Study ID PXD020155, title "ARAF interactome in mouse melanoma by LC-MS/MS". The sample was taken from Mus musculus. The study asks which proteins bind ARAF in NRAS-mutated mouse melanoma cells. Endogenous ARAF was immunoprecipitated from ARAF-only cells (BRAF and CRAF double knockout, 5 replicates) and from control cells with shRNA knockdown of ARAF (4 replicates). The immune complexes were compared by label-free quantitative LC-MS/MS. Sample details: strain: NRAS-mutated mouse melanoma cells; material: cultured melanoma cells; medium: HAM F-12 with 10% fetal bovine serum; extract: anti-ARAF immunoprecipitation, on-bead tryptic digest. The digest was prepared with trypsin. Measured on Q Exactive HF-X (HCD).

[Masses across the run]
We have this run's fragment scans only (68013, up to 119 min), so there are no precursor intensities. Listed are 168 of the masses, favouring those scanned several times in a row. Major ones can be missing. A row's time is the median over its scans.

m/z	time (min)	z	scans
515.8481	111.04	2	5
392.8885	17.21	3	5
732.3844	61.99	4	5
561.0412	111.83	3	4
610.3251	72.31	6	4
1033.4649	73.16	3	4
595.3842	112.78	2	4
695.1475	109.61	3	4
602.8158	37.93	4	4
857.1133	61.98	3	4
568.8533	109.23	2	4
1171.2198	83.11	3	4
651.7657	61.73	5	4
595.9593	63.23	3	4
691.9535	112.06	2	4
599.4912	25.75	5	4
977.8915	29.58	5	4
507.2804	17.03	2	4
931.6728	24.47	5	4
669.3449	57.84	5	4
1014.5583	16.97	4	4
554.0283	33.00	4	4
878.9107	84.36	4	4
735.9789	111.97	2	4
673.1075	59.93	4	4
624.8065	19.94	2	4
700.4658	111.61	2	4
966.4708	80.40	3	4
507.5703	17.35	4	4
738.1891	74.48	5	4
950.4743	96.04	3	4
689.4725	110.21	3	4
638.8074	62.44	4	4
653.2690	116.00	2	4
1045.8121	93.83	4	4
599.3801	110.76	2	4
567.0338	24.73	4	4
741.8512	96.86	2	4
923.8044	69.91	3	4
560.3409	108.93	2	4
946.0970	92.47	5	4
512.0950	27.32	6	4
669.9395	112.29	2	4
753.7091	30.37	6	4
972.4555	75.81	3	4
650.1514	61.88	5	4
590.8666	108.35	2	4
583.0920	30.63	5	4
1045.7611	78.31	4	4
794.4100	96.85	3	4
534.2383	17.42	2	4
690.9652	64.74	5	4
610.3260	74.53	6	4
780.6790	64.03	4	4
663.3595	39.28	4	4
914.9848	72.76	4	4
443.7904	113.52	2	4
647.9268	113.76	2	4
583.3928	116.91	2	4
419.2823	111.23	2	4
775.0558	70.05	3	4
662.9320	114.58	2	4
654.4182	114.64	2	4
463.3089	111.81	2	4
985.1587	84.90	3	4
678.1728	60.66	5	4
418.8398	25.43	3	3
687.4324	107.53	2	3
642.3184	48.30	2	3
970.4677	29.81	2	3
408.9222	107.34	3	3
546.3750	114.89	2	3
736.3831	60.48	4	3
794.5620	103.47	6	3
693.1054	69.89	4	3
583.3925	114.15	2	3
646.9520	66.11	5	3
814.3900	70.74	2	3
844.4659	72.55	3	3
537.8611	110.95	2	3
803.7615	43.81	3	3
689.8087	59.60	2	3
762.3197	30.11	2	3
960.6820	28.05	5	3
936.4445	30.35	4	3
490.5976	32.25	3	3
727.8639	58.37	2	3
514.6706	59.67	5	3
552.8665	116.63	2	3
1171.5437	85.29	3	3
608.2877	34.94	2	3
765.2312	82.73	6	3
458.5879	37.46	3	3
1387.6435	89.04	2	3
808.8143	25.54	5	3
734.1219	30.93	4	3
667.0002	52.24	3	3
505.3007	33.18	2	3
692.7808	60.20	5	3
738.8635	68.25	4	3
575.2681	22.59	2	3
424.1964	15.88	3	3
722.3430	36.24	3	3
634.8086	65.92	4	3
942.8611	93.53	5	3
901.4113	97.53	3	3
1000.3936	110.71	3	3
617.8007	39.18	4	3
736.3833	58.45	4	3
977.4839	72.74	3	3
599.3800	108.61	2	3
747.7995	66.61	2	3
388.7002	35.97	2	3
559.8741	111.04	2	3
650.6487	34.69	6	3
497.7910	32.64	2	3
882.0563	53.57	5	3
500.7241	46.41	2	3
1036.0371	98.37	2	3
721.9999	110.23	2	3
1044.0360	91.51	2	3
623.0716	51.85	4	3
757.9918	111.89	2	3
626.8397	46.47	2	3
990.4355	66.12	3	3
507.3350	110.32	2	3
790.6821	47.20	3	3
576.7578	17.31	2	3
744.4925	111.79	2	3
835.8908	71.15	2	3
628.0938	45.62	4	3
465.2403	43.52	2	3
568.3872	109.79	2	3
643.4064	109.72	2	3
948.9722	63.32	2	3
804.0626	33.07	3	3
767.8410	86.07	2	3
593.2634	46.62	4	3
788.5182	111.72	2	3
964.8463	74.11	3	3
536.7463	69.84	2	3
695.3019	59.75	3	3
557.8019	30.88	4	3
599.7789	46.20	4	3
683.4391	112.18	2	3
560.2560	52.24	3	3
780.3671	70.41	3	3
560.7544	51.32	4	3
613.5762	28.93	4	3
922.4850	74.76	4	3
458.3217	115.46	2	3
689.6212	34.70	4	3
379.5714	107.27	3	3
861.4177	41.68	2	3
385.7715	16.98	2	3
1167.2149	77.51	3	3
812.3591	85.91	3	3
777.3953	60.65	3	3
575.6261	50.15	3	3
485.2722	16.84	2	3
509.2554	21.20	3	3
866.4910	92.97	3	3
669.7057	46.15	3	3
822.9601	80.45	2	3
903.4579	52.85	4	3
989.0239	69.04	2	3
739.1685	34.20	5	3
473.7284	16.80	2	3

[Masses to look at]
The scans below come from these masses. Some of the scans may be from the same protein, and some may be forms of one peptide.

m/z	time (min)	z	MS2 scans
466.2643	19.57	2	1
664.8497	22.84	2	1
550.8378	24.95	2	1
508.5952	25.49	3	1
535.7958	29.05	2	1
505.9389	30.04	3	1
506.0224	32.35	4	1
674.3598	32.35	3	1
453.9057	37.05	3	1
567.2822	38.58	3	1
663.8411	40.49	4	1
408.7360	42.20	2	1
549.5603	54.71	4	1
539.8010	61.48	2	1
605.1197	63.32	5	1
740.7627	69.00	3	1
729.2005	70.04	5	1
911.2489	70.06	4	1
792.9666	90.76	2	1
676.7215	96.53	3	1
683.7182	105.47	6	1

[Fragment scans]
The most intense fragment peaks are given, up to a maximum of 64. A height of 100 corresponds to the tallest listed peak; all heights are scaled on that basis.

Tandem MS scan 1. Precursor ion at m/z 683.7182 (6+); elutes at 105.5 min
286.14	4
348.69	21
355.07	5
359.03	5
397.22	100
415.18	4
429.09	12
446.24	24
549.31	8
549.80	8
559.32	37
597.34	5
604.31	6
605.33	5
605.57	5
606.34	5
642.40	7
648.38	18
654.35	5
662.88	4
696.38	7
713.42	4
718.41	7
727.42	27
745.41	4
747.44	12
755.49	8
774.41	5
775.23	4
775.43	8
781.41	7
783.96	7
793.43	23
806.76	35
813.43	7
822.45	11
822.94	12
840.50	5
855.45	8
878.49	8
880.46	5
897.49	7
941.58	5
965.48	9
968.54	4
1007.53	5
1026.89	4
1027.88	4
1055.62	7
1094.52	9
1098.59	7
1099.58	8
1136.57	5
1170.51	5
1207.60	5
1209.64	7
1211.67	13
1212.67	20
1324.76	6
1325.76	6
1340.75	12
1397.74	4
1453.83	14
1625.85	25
Peak identities:
- 446.24: y4
- 559.32: y5
- 696.38: y6
- 348.69: y6++
- 793.43: y7
- 397.22: y7++
- 965.48: y9
- 1094.52: y10
- 1207.60: y11
- 604.31: y11++
- 745.41: y20+++
- 774.41: y21+++
- 1209.64: y22++
- 806.76: y22+++
- 783.96: b13++
- 840.50: b14++
- 775.43: y7-H2O
- 286.14: internal-LGD
- 654.35: internal-PSAELR
Proposed peptides:
1. LLGDINWLRPFLKIPSAELRPLFSILEGDPHISSPR 0.90
From: Putative gag-pol protein (gag-pol, Q1W5W7)

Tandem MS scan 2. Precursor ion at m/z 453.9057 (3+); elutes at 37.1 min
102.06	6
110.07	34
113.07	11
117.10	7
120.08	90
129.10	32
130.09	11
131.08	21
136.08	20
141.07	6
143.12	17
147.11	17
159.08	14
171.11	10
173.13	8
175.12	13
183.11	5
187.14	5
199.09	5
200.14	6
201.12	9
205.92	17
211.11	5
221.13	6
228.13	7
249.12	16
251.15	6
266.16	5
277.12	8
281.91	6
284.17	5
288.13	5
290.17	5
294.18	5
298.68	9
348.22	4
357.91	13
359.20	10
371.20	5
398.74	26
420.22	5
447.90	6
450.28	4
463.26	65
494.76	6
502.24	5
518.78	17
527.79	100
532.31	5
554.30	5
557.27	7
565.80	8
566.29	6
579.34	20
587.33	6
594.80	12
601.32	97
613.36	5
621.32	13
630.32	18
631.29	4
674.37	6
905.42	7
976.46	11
Peak identities:
- 175.12: y1
- 298.68: y5++
- 348.22: y6++
- 398.74: y7++
- 463.26: y8++
- 527.79: y9++
- 601.32: y10++
- 159.08: b2
- 579.34: y5-NH3
- 290.17: y5-NH3++
- 518.78: y9-H2O++
- 141.07: b2-H2O
- 288.13: b3-H2O
- 131.08: a2
- 447.90: precursor-H2O+++
- 173.13: internal-TV-CO
- 183.11: internal-TV-H2O
- 201.12: internal-TV
- 221.13: internal-TF-CO
- 249.12: internal-TF
- 277.12: internal-FE
- 102.06: imm. E
- 120.08: imm. F
Proposed peptides:
1. GTFEETVPRAPR 0.99
From: Putative gag-pol protein (gag-pol, Q1W5W7)

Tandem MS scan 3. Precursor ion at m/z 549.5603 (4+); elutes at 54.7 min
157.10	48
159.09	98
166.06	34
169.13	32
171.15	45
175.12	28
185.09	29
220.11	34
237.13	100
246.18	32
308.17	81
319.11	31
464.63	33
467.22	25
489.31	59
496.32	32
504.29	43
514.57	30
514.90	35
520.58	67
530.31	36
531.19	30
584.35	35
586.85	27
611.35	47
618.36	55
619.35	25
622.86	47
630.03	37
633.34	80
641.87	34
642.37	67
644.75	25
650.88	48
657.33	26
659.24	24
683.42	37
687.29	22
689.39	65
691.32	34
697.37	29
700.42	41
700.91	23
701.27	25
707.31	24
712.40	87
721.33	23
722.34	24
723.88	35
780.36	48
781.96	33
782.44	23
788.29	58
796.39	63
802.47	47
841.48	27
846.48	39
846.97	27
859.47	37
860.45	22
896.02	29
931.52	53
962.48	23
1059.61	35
Peak identities:
- 489.31: y4
- 618.36: y5
- 689.39: y6
- 802.47: y7
- 931.52: y8
- 1059.61: y9
- 530.31: y9++
- 586.85: y10++
- 650.88: y11++
- 700.42: y12++
- 781.96: y13++
- 846.48: y14++
- 896.02: y15++
- 630.03: y16+++
- 237.13: b2
- 308.17: b3
- 504.29: b5
- 633.34: b6
- 796.39: b7
- 697.37: b12++
- 641.87: y11-H2O++
- 642.37: y11-NH3++
Proposed peptides:
1. VHAPVEYVQIKEIAESVRK 0.99
From: Putative gag-pol protein (gag-pol, Q1W5W7)

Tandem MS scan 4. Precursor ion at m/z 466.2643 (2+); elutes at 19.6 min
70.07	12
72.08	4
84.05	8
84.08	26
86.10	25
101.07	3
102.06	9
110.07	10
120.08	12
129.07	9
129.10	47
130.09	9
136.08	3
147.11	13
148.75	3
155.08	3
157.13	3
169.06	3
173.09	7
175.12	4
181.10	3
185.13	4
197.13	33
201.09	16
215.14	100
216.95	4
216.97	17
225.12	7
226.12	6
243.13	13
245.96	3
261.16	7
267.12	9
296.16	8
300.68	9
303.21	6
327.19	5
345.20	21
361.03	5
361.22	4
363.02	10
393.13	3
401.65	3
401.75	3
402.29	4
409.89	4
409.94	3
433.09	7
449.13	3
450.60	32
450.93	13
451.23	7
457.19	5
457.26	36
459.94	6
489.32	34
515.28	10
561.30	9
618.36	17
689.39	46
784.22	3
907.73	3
Compared with scan 3, this peptide measures about 1263.70 Da lighter. Shared peaks include scan 3's y4, y5 and y6.
Peak identities:
- 147.11: y1
- 303.21: y2
- 402.29: y3
- 489.32: y4
- 618.36: y5
- 689.39: y6
- 345.20: y6++
- 401.75: y7++
- 243.13: b2
- 129.10: y1-H2O
- 130.09: y1-NH3
- 300.68: y5-H2O++
- 225.12: b2-H2O
- 296.16: b3-H2O
- 102.06: a1
- 215.14: a2
- 457.26: precursor-H2O++
- 157.13: internal-IA-CO
- 173.09: internal-AE-CO
- 185.13: internal-IA
- 201.09: internal-AE
- 72.08: imm. V
- 84.05: imm. E-H2O
- 84.08: imm. K-NH3
- 86.10: imm. L/I
Proposed peptides:
1. EIAESVRK 0.85
2. ELAESVRK 0.10
From: Putative gag-pol protein (gag-pol, Q1W5W7)

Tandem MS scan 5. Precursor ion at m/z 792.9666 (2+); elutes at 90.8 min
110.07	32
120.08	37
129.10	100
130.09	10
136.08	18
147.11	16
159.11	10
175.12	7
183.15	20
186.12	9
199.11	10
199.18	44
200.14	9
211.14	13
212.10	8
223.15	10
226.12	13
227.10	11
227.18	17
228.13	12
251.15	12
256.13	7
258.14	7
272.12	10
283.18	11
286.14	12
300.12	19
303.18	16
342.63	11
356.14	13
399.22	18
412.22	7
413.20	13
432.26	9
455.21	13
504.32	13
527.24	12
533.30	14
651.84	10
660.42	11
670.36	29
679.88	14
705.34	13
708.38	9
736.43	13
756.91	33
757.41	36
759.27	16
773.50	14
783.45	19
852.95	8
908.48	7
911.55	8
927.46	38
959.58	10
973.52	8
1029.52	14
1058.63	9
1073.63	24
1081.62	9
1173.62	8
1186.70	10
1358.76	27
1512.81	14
Peak identities:
- 147.11: y1
- 504.32: y4
- 660.42: y5
- 773.50: y6
- 959.58: y7
- 1073.63: y8
- 1186.70: y9
- 1358.76: y11
- 679.88: y11++
- 736.43: y12++
- 227.18: b2
- 399.22: b4
- 1081.62: b9
- 129.10: y1-H2O
- 130.09: y1-NH3
- 908.48: b8-NH3
- 199.18: a2
- 286.14: internal-LGD
- 120.08: imm. F
Proposed peptides:
1. LLGDINWLRPFLK 0.99
From: Putative gag-pol protein (gag-pol, Q1W5W7)

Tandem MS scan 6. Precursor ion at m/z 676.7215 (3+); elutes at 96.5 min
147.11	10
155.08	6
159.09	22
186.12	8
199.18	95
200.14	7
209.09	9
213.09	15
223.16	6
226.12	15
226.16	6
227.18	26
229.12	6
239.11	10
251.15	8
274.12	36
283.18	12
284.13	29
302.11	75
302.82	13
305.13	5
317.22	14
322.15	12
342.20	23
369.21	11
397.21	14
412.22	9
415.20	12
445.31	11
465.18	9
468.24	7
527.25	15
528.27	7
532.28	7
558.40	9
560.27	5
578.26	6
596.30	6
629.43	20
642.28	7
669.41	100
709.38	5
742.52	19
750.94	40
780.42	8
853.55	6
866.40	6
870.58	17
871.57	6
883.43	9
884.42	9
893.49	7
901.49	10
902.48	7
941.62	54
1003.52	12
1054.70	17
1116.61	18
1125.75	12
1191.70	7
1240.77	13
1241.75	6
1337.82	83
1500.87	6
Peak identities:
- 147.11: y1
- 317.22: y3
- 445.31: y4
- 558.40: y5
- 629.43: y6
- 742.52: y7
- 870.58: y8
- 941.62: y9
- 1054.70: y10
- 1125.75: y11
- 1240.77: y12
- 1337.82: y13
- 669.41: y13++
- 1500.87: y14
- 750.94: y14++
- 901.49: y16++
- 227.18: b2
- 342.20: b3
- 528.27: b4
- 853.55: y8-NH3
- 199.18: a2
- 186.12: internal-KG
- 213.09: internal-PD
- 229.12: internal-ID
- 274.12: internal-DW-CO
- 302.11: internal-DW
- 397.21: internal-PDAI
- 415.20: internal-IDW
- 465.18: internal-DWY
- 468.24: internal-PDAIA
- 578.26: internal-IDWY
- 596.30: internal-PDAIAQ
- 159.09: imm. W
Proposed peptides:
1. IIDWYPDAIAQLALKGLK 0.99
From: Putative gag-pol protein (gag-pol, Q1W5W7)

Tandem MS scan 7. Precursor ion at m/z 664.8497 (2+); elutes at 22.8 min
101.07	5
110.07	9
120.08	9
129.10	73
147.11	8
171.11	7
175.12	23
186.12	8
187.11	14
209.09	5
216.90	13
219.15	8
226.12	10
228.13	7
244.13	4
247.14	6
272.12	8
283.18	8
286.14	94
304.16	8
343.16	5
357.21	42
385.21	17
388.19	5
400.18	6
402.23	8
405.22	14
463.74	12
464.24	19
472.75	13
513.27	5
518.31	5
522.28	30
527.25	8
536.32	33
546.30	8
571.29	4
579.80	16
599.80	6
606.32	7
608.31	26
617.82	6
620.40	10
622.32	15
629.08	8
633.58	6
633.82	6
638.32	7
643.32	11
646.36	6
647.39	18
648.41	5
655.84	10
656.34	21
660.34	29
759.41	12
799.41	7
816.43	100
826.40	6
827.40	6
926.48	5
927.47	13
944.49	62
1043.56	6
Peak identities:
- 175.12: y1
- 304.16: y2
- 546.30: y4
- 660.34: y5
- 759.41: y6
- 816.43: y7
- 944.49: y8
- 472.75: y8++
- 1043.56: y9
- 522.28: y9++
- 579.80: y10++
- 608.31: y11++
- 171.11: b2
- 286.14: b3
- 385.21: b4
- 513.27: b5
- 643.32: y5-NH3
- 799.41: y7-NH3
- 926.48: y8-H2O
- 927.47: y8-NH3
- 463.74: y8-H2O++
- 464.24: y8-NH3++
- 571.29: y10-NH3++
- 599.80: y11-NH3++
- 357.21: a4
- 655.84: precursor-H2O++
- 656.34: precursor-NH3++
- 228.13: internal-VQ
- 272.12: internal-GDV
- 343.16: internal-DVQ
- 400.18: internal-GDVQ
- 101.07: imm. Q
Proposed peptides:
1. LGDVQGVNNKER 0.99
From: Putative gag-pol protein (gag-pol, Q1W5W7)

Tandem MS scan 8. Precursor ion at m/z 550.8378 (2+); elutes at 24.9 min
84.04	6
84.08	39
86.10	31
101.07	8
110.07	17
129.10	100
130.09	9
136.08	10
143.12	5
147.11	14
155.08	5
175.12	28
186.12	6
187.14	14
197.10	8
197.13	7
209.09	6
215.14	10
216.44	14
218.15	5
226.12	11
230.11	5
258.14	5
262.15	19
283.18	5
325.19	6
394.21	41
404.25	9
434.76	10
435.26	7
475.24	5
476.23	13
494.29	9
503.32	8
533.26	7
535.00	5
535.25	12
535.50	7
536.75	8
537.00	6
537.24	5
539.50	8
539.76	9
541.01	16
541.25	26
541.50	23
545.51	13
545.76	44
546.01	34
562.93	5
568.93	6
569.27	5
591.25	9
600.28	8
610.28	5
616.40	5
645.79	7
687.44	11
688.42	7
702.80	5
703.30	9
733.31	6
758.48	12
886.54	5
Peak identities:
- 147.11: y1
- 404.25: y3
- 503.32: y4
- 616.40: y5
- 687.44: y6
- 758.48: y7
- 886.54: y8
- 494.29: y9++
- 215.14: b2
- 129.10: y1-H2O
- 130.09: y1-NH3
- 258.14: y2-H2O
- 434.76: y8-H2O++
- 435.26: y8-NH3++
- 197.13: b2-H2O
- 325.19: b3-H2O
- 187.14: a2
- 84.04: imm. E-H2O
- 84.08: imm. K-NH3
- 86.10: imm. L/I
- 101.07: imm. Q
Proposed peptides:
1. LTQAAIVKEK 0.99
From: Peptidyl-prolyl cis-trans isomerase FKBP5 (Fkbp5, Q64378)

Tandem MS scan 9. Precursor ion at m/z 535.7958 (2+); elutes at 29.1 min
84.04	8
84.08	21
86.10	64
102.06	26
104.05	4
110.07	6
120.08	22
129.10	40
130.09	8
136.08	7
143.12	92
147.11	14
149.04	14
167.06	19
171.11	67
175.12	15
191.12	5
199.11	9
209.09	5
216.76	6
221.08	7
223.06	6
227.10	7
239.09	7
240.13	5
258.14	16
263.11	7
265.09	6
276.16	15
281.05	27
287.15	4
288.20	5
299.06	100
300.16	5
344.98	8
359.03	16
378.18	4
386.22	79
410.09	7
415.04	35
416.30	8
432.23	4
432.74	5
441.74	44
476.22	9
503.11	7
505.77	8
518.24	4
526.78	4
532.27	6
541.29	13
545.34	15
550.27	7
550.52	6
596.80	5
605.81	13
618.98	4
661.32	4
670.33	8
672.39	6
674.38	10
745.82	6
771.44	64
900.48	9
Peak identities:
- 175.12: y1
- 288.20: y2
- 416.30: y3
- 545.34: y4
- 674.38: y5
- 771.44: y6
- 386.22: y6++
- 900.48: y7
- 171.11: b2
- 300.16: b3
- 441.74: y7-H2O++
- 143.12: a2
- 199.11: internal-EP-CO
- 209.09: internal-EP-H2O
- 227.10: internal-EP
- 240.13: internal-EK-H2O
- 258.14: internal-EK
- 84.04: imm. E-H2O
- 84.08: imm. K-NH3
- 86.10: imm. L/I
- 102.06: imm. E
Proposed peptides:
1. GLEPEEKLR 0.99
From: Putative gag-pol protein (gag-pol, Q1W5W7)

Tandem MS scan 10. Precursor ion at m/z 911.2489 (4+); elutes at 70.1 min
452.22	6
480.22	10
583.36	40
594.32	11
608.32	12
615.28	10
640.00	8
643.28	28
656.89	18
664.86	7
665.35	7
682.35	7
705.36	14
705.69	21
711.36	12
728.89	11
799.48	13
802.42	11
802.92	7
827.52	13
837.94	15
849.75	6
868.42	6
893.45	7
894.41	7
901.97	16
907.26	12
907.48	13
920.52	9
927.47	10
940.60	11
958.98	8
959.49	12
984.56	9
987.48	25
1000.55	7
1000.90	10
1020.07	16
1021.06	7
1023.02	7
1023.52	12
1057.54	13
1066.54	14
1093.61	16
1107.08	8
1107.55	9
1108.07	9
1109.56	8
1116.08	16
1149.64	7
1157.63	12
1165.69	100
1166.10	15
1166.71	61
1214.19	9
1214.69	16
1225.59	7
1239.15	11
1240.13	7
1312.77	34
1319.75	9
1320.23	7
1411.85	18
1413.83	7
Peak identities:
- 827.52: y7
- 940.60: y8
- 1165.69: y10
- 583.36: y10++
- 1312.77: y11
- 656.89: y11++
- 1411.85: y12
- 799.48: y14++
- 920.52: y16++
- 984.56: y17++
- 1020.07: y18++
- 1093.61: y19++
- 1157.63: y20++
- 1214.19: y21++
- 1000.55: y26+++
- 480.22: b4
- 643.28: b5
- 868.42: b7
- 608.32: b10++
- 664.86: b11++
- 728.89: b12++
- 802.42: b13++
- 837.94: b14++
- 901.97: b15++
- 958.98: b16++
- 1023.02: b17++
- 682.35: b17+++
- 1066.54: b18++
- 711.36: b18+++
- 1116.08: b19++
- 1239.15: b21++
- 987.48: b8-H2O
- 893.45: b15-NH3++
- 1057.54: b18-H2O++
- 1107.08: b19-H2O++
- 1107.55: b19-NH3++
- 452.22: a4
- 665.35: b11++ iso1
- 959.49: b16++ iso1
- 1023.52: b17++ iso1
- 1214.69: y21++ iso1
Proposed peptides:
1. IDNHYPKHPILQFAQNQSVVFPQITVRNPLK 0.99
From: Putative gag-pol protein (gag-pol, Q1W5W7)

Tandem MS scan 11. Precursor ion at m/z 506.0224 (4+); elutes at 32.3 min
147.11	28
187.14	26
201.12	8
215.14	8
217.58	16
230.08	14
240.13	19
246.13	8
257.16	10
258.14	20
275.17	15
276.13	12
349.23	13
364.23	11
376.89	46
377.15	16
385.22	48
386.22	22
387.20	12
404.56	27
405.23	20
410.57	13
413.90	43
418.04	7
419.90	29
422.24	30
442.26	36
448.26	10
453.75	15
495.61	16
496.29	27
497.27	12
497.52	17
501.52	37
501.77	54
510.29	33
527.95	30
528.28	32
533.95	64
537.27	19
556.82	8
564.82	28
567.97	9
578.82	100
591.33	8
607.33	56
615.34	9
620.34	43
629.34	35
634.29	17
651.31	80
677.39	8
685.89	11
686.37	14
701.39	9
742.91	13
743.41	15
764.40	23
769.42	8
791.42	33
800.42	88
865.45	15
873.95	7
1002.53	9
Peak identities:
- 147.11: y1
- 275.17: y2
- 422.24: y3
- 537.27: y4
- 651.31: y5
- 764.40: y6
- 865.45: y7
- 385.22: b6++
- 453.75: b7++
- 510.29: b8++
- 578.82: b9++
- 386.22: b9+++
- 629.34: b10++
- 419.90: b10+++
- 685.89: b11++
- 742.91: b12++
- 495.61: b12+++
- 800.42: b13++
- 533.95: b13+++
- 873.95: b14++
- 257.16: y2-H2O
- 258.14: y2-NH3
- 634.29: y5-NH3
- 620.34: b10-H2O++
- 791.42: b13-H2O++
- 201.12: a2
- 501.52: precursor-H2O++++
- 501.77: precursor-NH3++++
- 187.14: internal-TL-CO
- 215.14: internal-TL
- 230.08: internal-ND
- 276.13: internal-FQ
- 377.15: internal-NDF
- 743.41: b12++ iso1
Proposed peptides:
1. VEIRRDHLHTLNDFQK 0.99
From: Putative gag-pol protein (gag-pol, Q1W5W7)

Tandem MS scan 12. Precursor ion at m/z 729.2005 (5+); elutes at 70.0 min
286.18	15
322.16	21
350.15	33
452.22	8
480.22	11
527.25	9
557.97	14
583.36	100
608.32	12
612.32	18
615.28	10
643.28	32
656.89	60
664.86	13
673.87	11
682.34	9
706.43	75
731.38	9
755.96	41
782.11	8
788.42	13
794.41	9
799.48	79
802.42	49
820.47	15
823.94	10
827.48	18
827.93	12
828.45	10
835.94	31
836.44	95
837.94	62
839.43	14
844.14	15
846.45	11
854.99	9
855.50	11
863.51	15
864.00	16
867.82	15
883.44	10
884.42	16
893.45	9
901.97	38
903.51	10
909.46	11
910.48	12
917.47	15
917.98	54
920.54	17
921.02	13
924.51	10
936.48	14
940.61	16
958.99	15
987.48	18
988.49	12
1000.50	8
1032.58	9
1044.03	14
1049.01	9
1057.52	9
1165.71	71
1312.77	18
Same neutral mass as scan 10, in a different charge state and at about the same time. The peaks in common include that scan's b17+++, y8, y10, y10++, y11, y11++, y14++ and y16++.
Peak identities:
- 940.61: y8
- 1165.71: y10
- 583.36: y10++
- 1312.77: y11
- 656.89: y11++
- 706.43: y12++
- 755.96: y13++
- 799.48: y14++
- 863.51: y15++
- 920.54: y16++
- 480.22: b4
- 643.28: b5
- 608.32: b10++
- 664.86: b11++
- 802.42: b13++
- 837.94: b14++
- 901.97: b15++
- 958.99: b16++
- 682.34: b17+++
- 854.99: y15-NH3++
- 987.48: b8-H2O
- 893.45: b15-NH3++
- 1057.52: b18-H2O++
- 452.22: a4
- 286.18: internal-SVV
- 855.50: y15-NH3++ iso1
Proposed peptides:
1. IDNHYPKHPILQFAQNQSVVFPQITVRNPLK 0.90
From: Putative gag-pol protein (gag-pol, Q1W5W7)

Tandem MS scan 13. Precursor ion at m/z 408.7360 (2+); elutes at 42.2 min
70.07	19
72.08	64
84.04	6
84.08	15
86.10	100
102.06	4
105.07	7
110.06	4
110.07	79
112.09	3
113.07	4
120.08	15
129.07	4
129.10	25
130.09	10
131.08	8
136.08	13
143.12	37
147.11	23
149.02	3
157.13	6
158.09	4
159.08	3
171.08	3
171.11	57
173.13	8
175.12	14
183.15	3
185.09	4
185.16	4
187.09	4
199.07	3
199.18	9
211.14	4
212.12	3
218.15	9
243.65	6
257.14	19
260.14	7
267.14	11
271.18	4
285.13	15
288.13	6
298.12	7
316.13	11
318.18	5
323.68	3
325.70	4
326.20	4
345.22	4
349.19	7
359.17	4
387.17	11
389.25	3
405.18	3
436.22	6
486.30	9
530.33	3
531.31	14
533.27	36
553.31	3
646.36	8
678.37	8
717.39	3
Peak identities:
- 147.11: y1
- 218.15: y2
- 349.19: y3
- 436.22: y4
- 533.27: y5
- 267.14: y5++
- 646.36: y6
- 323.68: y6++
- 717.39: y7
- 171.11: b2
- 129.10: y1-H2O
- 130.09: y1-NH3
- 143.12: a2
- 183.15: internal-LP-CO
- 185.09: internal-PS
- 211.14: internal-LP
- 298.12: internal-PSM-H2O
- 316.13: internal-PSM
- 387.17: internal-PSMA
- 70.07: imm. P
- 72.08: imm. V
- 84.08: imm. K-NH3
- 86.10: imm. L/I
Proposed peptides:
1. VALPSMAK 0.99
From: Putative gag-pol protein (gag-pol, Q1W5W7)

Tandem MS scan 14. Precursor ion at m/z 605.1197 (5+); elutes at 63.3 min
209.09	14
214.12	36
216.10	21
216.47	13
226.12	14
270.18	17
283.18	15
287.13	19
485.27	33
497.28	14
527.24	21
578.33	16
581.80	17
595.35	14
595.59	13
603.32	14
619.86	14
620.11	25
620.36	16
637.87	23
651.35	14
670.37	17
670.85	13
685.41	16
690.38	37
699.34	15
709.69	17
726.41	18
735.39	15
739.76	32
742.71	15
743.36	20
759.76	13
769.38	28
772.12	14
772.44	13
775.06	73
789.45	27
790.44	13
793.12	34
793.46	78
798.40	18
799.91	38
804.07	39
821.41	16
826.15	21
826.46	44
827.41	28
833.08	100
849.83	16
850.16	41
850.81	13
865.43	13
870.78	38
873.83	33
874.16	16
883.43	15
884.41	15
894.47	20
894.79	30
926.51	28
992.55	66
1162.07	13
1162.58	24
Peak identities:
- 690.38: y6
- 789.45: y7
- 926.51: y8
- 651.35: y11++
- 709.69: y18+++
- 742.71: y19+++
- 1162.07: y20++
- 775.06: y20+++
- 804.07: y21+++
- 833.08: y22+++
- 870.78: y23+++
- 894.47: y24+++
- 270.18: b3
- 214.12: internal-AAA
- 1162.58: y20++ iso1
Proposed peptides:
1. VVAAALSSPVEAARNFHNNFHVTAETLR 0.90
From: Putative gag-pol protein (gag-pol, Q1W5W7)

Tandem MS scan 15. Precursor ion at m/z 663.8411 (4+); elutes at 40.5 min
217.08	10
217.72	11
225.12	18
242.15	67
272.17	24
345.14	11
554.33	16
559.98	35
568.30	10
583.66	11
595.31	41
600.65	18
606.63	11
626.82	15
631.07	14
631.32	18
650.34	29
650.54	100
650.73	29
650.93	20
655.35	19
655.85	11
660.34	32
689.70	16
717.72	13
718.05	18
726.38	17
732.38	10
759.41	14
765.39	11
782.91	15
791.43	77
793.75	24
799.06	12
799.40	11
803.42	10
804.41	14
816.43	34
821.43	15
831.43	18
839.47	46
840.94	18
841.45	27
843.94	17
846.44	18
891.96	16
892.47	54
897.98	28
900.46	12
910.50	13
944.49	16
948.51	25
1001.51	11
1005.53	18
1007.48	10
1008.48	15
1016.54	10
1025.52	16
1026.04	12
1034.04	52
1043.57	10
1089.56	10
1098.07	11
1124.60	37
Relative to scan 7, the neutral mass is about 1323.65 Da heavier. Recurring here: that scan's y5, y6, y7, y8 and y9.
Peak identities:
- 660.34: y5
- 759.41: y6
- 816.43: y7
- 944.49: y8
- 1043.57: y9
- 791.43: y14++
- 897.98: y16++
- 948.51: y17++
- 1005.53: y18++
- 1034.04: y19++
- 689.70: y19+++
- 1098.07: y20++
- 732.38: y20+++
- 804.41: y22+++
- 242.15: b2
- 799.40: y7-NH3
- 655.85: y12-H2O++
- 782.91: y14-NH3++
- 1025.52: y19-NH3++
- 1089.56: y20-NH3++
- 225.12: b2-NH3
- 345.14: internal-QTD
Proposed peptides:
1. IQTDQGNTNVPRLGDVQGVNNKER 0.99
From: Putative gag-pol protein (gag-pol, Q1W5W7)

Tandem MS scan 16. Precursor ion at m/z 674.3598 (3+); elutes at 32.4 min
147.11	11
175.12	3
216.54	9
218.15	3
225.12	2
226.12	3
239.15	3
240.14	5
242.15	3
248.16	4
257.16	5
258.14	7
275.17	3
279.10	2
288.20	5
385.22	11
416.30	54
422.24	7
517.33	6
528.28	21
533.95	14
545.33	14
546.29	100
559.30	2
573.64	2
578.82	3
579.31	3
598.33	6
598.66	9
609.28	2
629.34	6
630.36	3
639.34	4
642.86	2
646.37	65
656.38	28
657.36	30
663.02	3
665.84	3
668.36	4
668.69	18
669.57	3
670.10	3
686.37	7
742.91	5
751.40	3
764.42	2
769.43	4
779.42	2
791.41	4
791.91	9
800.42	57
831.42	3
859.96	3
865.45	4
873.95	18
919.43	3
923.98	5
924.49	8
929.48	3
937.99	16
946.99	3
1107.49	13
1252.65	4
Same neutral mass as scan 11, in a different charge state and at about the same time. The peaks in common include that scan's b10++, b12++, b13++, b14++, y1, y2, y3 and y7.
Peak identities:
- 147.11: y1
- 275.17: y2
- 422.24: y3
- 865.45: y7
- 1252.65: y10
- 598.33: y14+++
- 769.43: b6
- 385.22: b6++
- 578.82: b9++
- 629.34: b10++
- 742.91: b12++
- 800.42: b13++
- 873.95: b14++
- 937.99: b15++
- 257.16: y2-H2O
- 258.14: y2-NH3
- 831.42: y13-H2O++
- 791.41: b13-H2O++
- 791.91: b13-NH3++
- 929.48: b15-NH3++
- 668.36: precursor-H2O+++
- 668.69: precursor-NH3+++
- 598.66: y14+++ iso1
Proposed peptides:
1. VEIRRDHLHTLNDFQK 0.90
From: Putative gag-pol protein (gag-pol, Q1W5W7)

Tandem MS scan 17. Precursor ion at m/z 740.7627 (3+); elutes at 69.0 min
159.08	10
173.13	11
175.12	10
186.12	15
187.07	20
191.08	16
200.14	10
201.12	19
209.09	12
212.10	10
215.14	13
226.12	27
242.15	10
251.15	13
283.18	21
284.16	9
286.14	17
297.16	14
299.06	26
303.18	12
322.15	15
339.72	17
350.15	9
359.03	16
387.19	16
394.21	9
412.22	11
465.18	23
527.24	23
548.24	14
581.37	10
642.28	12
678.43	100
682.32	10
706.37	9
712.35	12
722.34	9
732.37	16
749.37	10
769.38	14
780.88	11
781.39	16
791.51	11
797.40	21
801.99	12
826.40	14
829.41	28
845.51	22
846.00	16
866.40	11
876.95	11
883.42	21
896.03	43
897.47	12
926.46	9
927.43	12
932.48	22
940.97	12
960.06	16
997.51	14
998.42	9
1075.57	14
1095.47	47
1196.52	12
Peak identities:
- 175.12: y1
- 581.37: y5
- 678.43: y6
- 339.72: y6++
- 791.51: y7
- 801.99: y15++
- 896.03: y17++
- 960.06: y18++
- 1075.57: b10
- 284.16: b3-H2O
- 412.22: b4-H2O
Proposed peptides:
1. TSLQTSSTRIPGSIIPPPLVR 0.90
From: Transcriptional repressor p66 alpha (Gatad2a, Q8CHY6)

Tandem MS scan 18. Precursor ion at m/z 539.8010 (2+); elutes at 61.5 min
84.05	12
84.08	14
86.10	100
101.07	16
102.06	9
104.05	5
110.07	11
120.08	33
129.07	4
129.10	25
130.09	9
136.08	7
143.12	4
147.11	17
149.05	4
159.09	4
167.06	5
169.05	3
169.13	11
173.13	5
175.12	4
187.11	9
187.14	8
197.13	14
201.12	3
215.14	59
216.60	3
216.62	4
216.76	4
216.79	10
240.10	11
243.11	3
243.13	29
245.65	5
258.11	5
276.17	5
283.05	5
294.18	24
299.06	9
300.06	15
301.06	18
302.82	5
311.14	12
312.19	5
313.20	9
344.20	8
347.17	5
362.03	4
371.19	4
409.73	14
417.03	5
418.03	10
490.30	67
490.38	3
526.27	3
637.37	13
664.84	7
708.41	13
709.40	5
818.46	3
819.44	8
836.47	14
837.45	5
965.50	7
Peak identities:
- 147.11: y1
- 294.18: y2
- 490.30: y4
- 245.65: y4++
- 637.37: y5
- 708.41: y6
- 836.47: y7
- 243.13: b2
- 371.19: b3
- 129.10: y1-H2O
- 130.09: y1-NH3
- 276.17: y2-H2O
- 819.44: y7-NH3
- 215.14: a2
- 169.13: internal-PV-CO
- 197.13: internal-PV
- 240.10: internal-EQ-H2O
- 258.11: internal-EQ
- 344.20: internal-FPV
- 347.17: internal-QAF
- 84.05: imm. E-H2O
- 84.08: imm. K-NH3
- 86.10: imm. L/I
- 101.07: imm. Q
- 102.06: imm. E
- 120.08: imm. F
Proposed peptides:
1. IEQAFPVFK 0.99
From: Putative gag-pol protein (gag-pol, Q1W5W7)

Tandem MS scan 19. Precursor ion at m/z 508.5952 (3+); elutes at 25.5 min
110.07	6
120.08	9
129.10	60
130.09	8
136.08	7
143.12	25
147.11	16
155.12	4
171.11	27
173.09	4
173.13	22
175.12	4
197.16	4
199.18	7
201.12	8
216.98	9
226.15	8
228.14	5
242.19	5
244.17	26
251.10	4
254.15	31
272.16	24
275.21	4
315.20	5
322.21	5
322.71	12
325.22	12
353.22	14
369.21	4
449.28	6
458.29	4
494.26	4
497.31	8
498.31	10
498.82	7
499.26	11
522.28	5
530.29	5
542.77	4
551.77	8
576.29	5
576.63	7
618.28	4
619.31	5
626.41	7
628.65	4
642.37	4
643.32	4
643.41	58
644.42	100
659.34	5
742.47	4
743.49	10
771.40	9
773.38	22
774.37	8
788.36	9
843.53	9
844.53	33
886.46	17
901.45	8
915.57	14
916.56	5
Relative to scan 16, the neutral mass is about 497.29 Da lighter. Shared peaks include that scan's y1. Moved by the same mass, divided by the ion's charge: that scan's b12++ to 494.26 (b8++ here), b13++ to 551.77 (b9++ here).
Peak identities:
- 147.11: y1
- 522.28: b4
- 659.34: b5
- 494.26: b8++
- 551.77: b9++
- 129.10: y1-H2O
- 130.09: y1-NH3
- 542.77: b9-H2O++
- 110.07: imm. H
- 120.08: imm. F
Proposed peptides:
1. RDHLHTLNDFQK 0.90
From: Putative gag-pol protein (gag-pol, Q1W5W7)

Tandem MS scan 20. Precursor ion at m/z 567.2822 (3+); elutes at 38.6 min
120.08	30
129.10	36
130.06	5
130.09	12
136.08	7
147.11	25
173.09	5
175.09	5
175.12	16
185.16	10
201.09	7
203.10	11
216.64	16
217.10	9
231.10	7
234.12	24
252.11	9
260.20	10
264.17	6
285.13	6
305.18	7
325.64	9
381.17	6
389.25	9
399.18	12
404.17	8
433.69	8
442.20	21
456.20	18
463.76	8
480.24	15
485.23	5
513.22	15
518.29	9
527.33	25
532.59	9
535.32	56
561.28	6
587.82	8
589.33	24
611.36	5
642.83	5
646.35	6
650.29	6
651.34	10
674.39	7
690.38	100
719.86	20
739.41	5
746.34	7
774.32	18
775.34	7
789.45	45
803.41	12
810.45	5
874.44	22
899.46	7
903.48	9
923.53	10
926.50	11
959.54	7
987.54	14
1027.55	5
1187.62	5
Against scan 14, this peptide measures about 1321.74 Da lighter. The peaks in common include scan 14's y6, y7, y8 and y11++.
Peak identities:
- 175.12: y1
- 389.25: y3
- 518.29: y4
- 589.33: y5
- 690.38: y6
- 789.45: y7
- 926.50: y8
- 463.76: y8++
- 1187.62: y10
- 651.34: y11++
- 719.86: y12++
- 480.24: y12+++
- 399.18: b3
- 513.22: b4
- 456.20: b7++
- 642.83: y11-NH3++
- 381.17: b3-H2O
- 234.12: a2
- 485.23: a4
- 561.28: precursor-H2O+++
- 173.09: internal-TA
- 201.09: internal-AE
- 203.10: internal-ET-CO
- 231.10: internal-ET
- 252.11: internal-HN
- 285.13: internal-FH
- 120.08: imm. F
Proposed peptides:
1. NFHNNFHVTAETLR 0.99
From: Putative gag-pol protein (gag-pol, Q1W5W7)

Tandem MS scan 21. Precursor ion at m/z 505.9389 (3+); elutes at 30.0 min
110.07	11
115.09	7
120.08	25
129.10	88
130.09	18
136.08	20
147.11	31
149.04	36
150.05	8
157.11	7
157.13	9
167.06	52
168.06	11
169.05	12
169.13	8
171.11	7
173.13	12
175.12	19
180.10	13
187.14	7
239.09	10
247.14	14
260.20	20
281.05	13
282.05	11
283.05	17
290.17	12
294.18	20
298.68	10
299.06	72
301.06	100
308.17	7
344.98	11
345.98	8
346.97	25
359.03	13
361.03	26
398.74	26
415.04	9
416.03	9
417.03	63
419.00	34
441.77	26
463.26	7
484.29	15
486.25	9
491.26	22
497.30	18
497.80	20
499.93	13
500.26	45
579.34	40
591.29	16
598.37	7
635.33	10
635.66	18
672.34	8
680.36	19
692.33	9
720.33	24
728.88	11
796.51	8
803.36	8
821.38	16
Compared with scan 2, the neutral mass is about 156.10 Da heavier. The peaks in common include scan 2's y1, y5++, y7++ and y8++.
Peak identities:
- 175.12: y1
- 298.68: y5++
- 398.74: y7++
- 463.26: y8++
- 680.36: y12++
- 591.29: b5
- 720.33: b6
- 821.38: b7
- 157.11: y1-H2O
- 579.34: y5-NH3
- 290.17: y5-NH3++
- 803.36: b7-H2O
- 692.33: a6
- 499.93: precursor-H2O+++
- 500.26: precursor-NH3+++
- 120.08: imm. F
Proposed peptides:
1. RGTFEETVPRAPR 0.99
From: Putative gag-pol protein (gag-pol, Q1W5W7)

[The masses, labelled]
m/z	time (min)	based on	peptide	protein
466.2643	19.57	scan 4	EIAESVRK	gag-pol
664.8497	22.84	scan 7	LGDVQGVNNKER	gag-pol
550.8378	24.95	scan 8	LTQAAIVKEK	Fkbp5
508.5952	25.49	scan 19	RDHLHTLNDFQK	gag-pol
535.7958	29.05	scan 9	GLEPEEKLR	gag-pol
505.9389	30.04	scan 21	RGTFEETVPRAPR	gag-pol
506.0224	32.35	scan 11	VEIRRDHLHTLNDFQK	gag-pol
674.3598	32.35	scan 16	VEIRRDHLHTLNDFQK	gag-pol
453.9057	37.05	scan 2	GTFEETVPRAPR	gag-pol
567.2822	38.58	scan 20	NFHNNFHVTAETLR	gag-pol
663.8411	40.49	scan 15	IQTDQGNTNVPRLGDVQGVNNKER	gag-pol
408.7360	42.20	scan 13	VALPSMAK	gag-pol
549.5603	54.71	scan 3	VHAPVEYVQIKEIAESVRK	gag-pol
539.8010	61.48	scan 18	IEQAFPVFK	gag-pol
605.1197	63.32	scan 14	VVAAALSSPVEAARNFHNNFHVTAETLR	gag-pol
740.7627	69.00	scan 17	TSLQTSSTRIPGSIIPPPLVR	Gatad2a
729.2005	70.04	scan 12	IDNHYPKHPILQFAQNQSVVFPQITVRNPLK	gag-pol
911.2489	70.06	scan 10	IDNHYPKHPILQFAQNQSVVFPQITVRNPLK	gag-pol
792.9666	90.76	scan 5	LLGDINWLRPFLK	gag-pol
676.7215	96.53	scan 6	IIDWYPDAIAQLALKGLK	gag-pol
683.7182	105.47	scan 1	LLGDINWLRPFLKIPSAELRPLFSILEGDPHISSPR	gag-pol

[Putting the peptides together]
- Scans 1, 2, 3, 4, 5, 6, 7, 9, 10, 11, 12, 13, 14, 15, 16, 18, 19, 20 and 21: 17 peptides of Putative gag-pol protein (gag-pol, Q1W5W7). These scans cover residues 65-73, 203-211, 218-236, 267-274, 422-473, 537-554, 597-627, 753-780, 933-945 and 1027-1050 of its 1067 residues.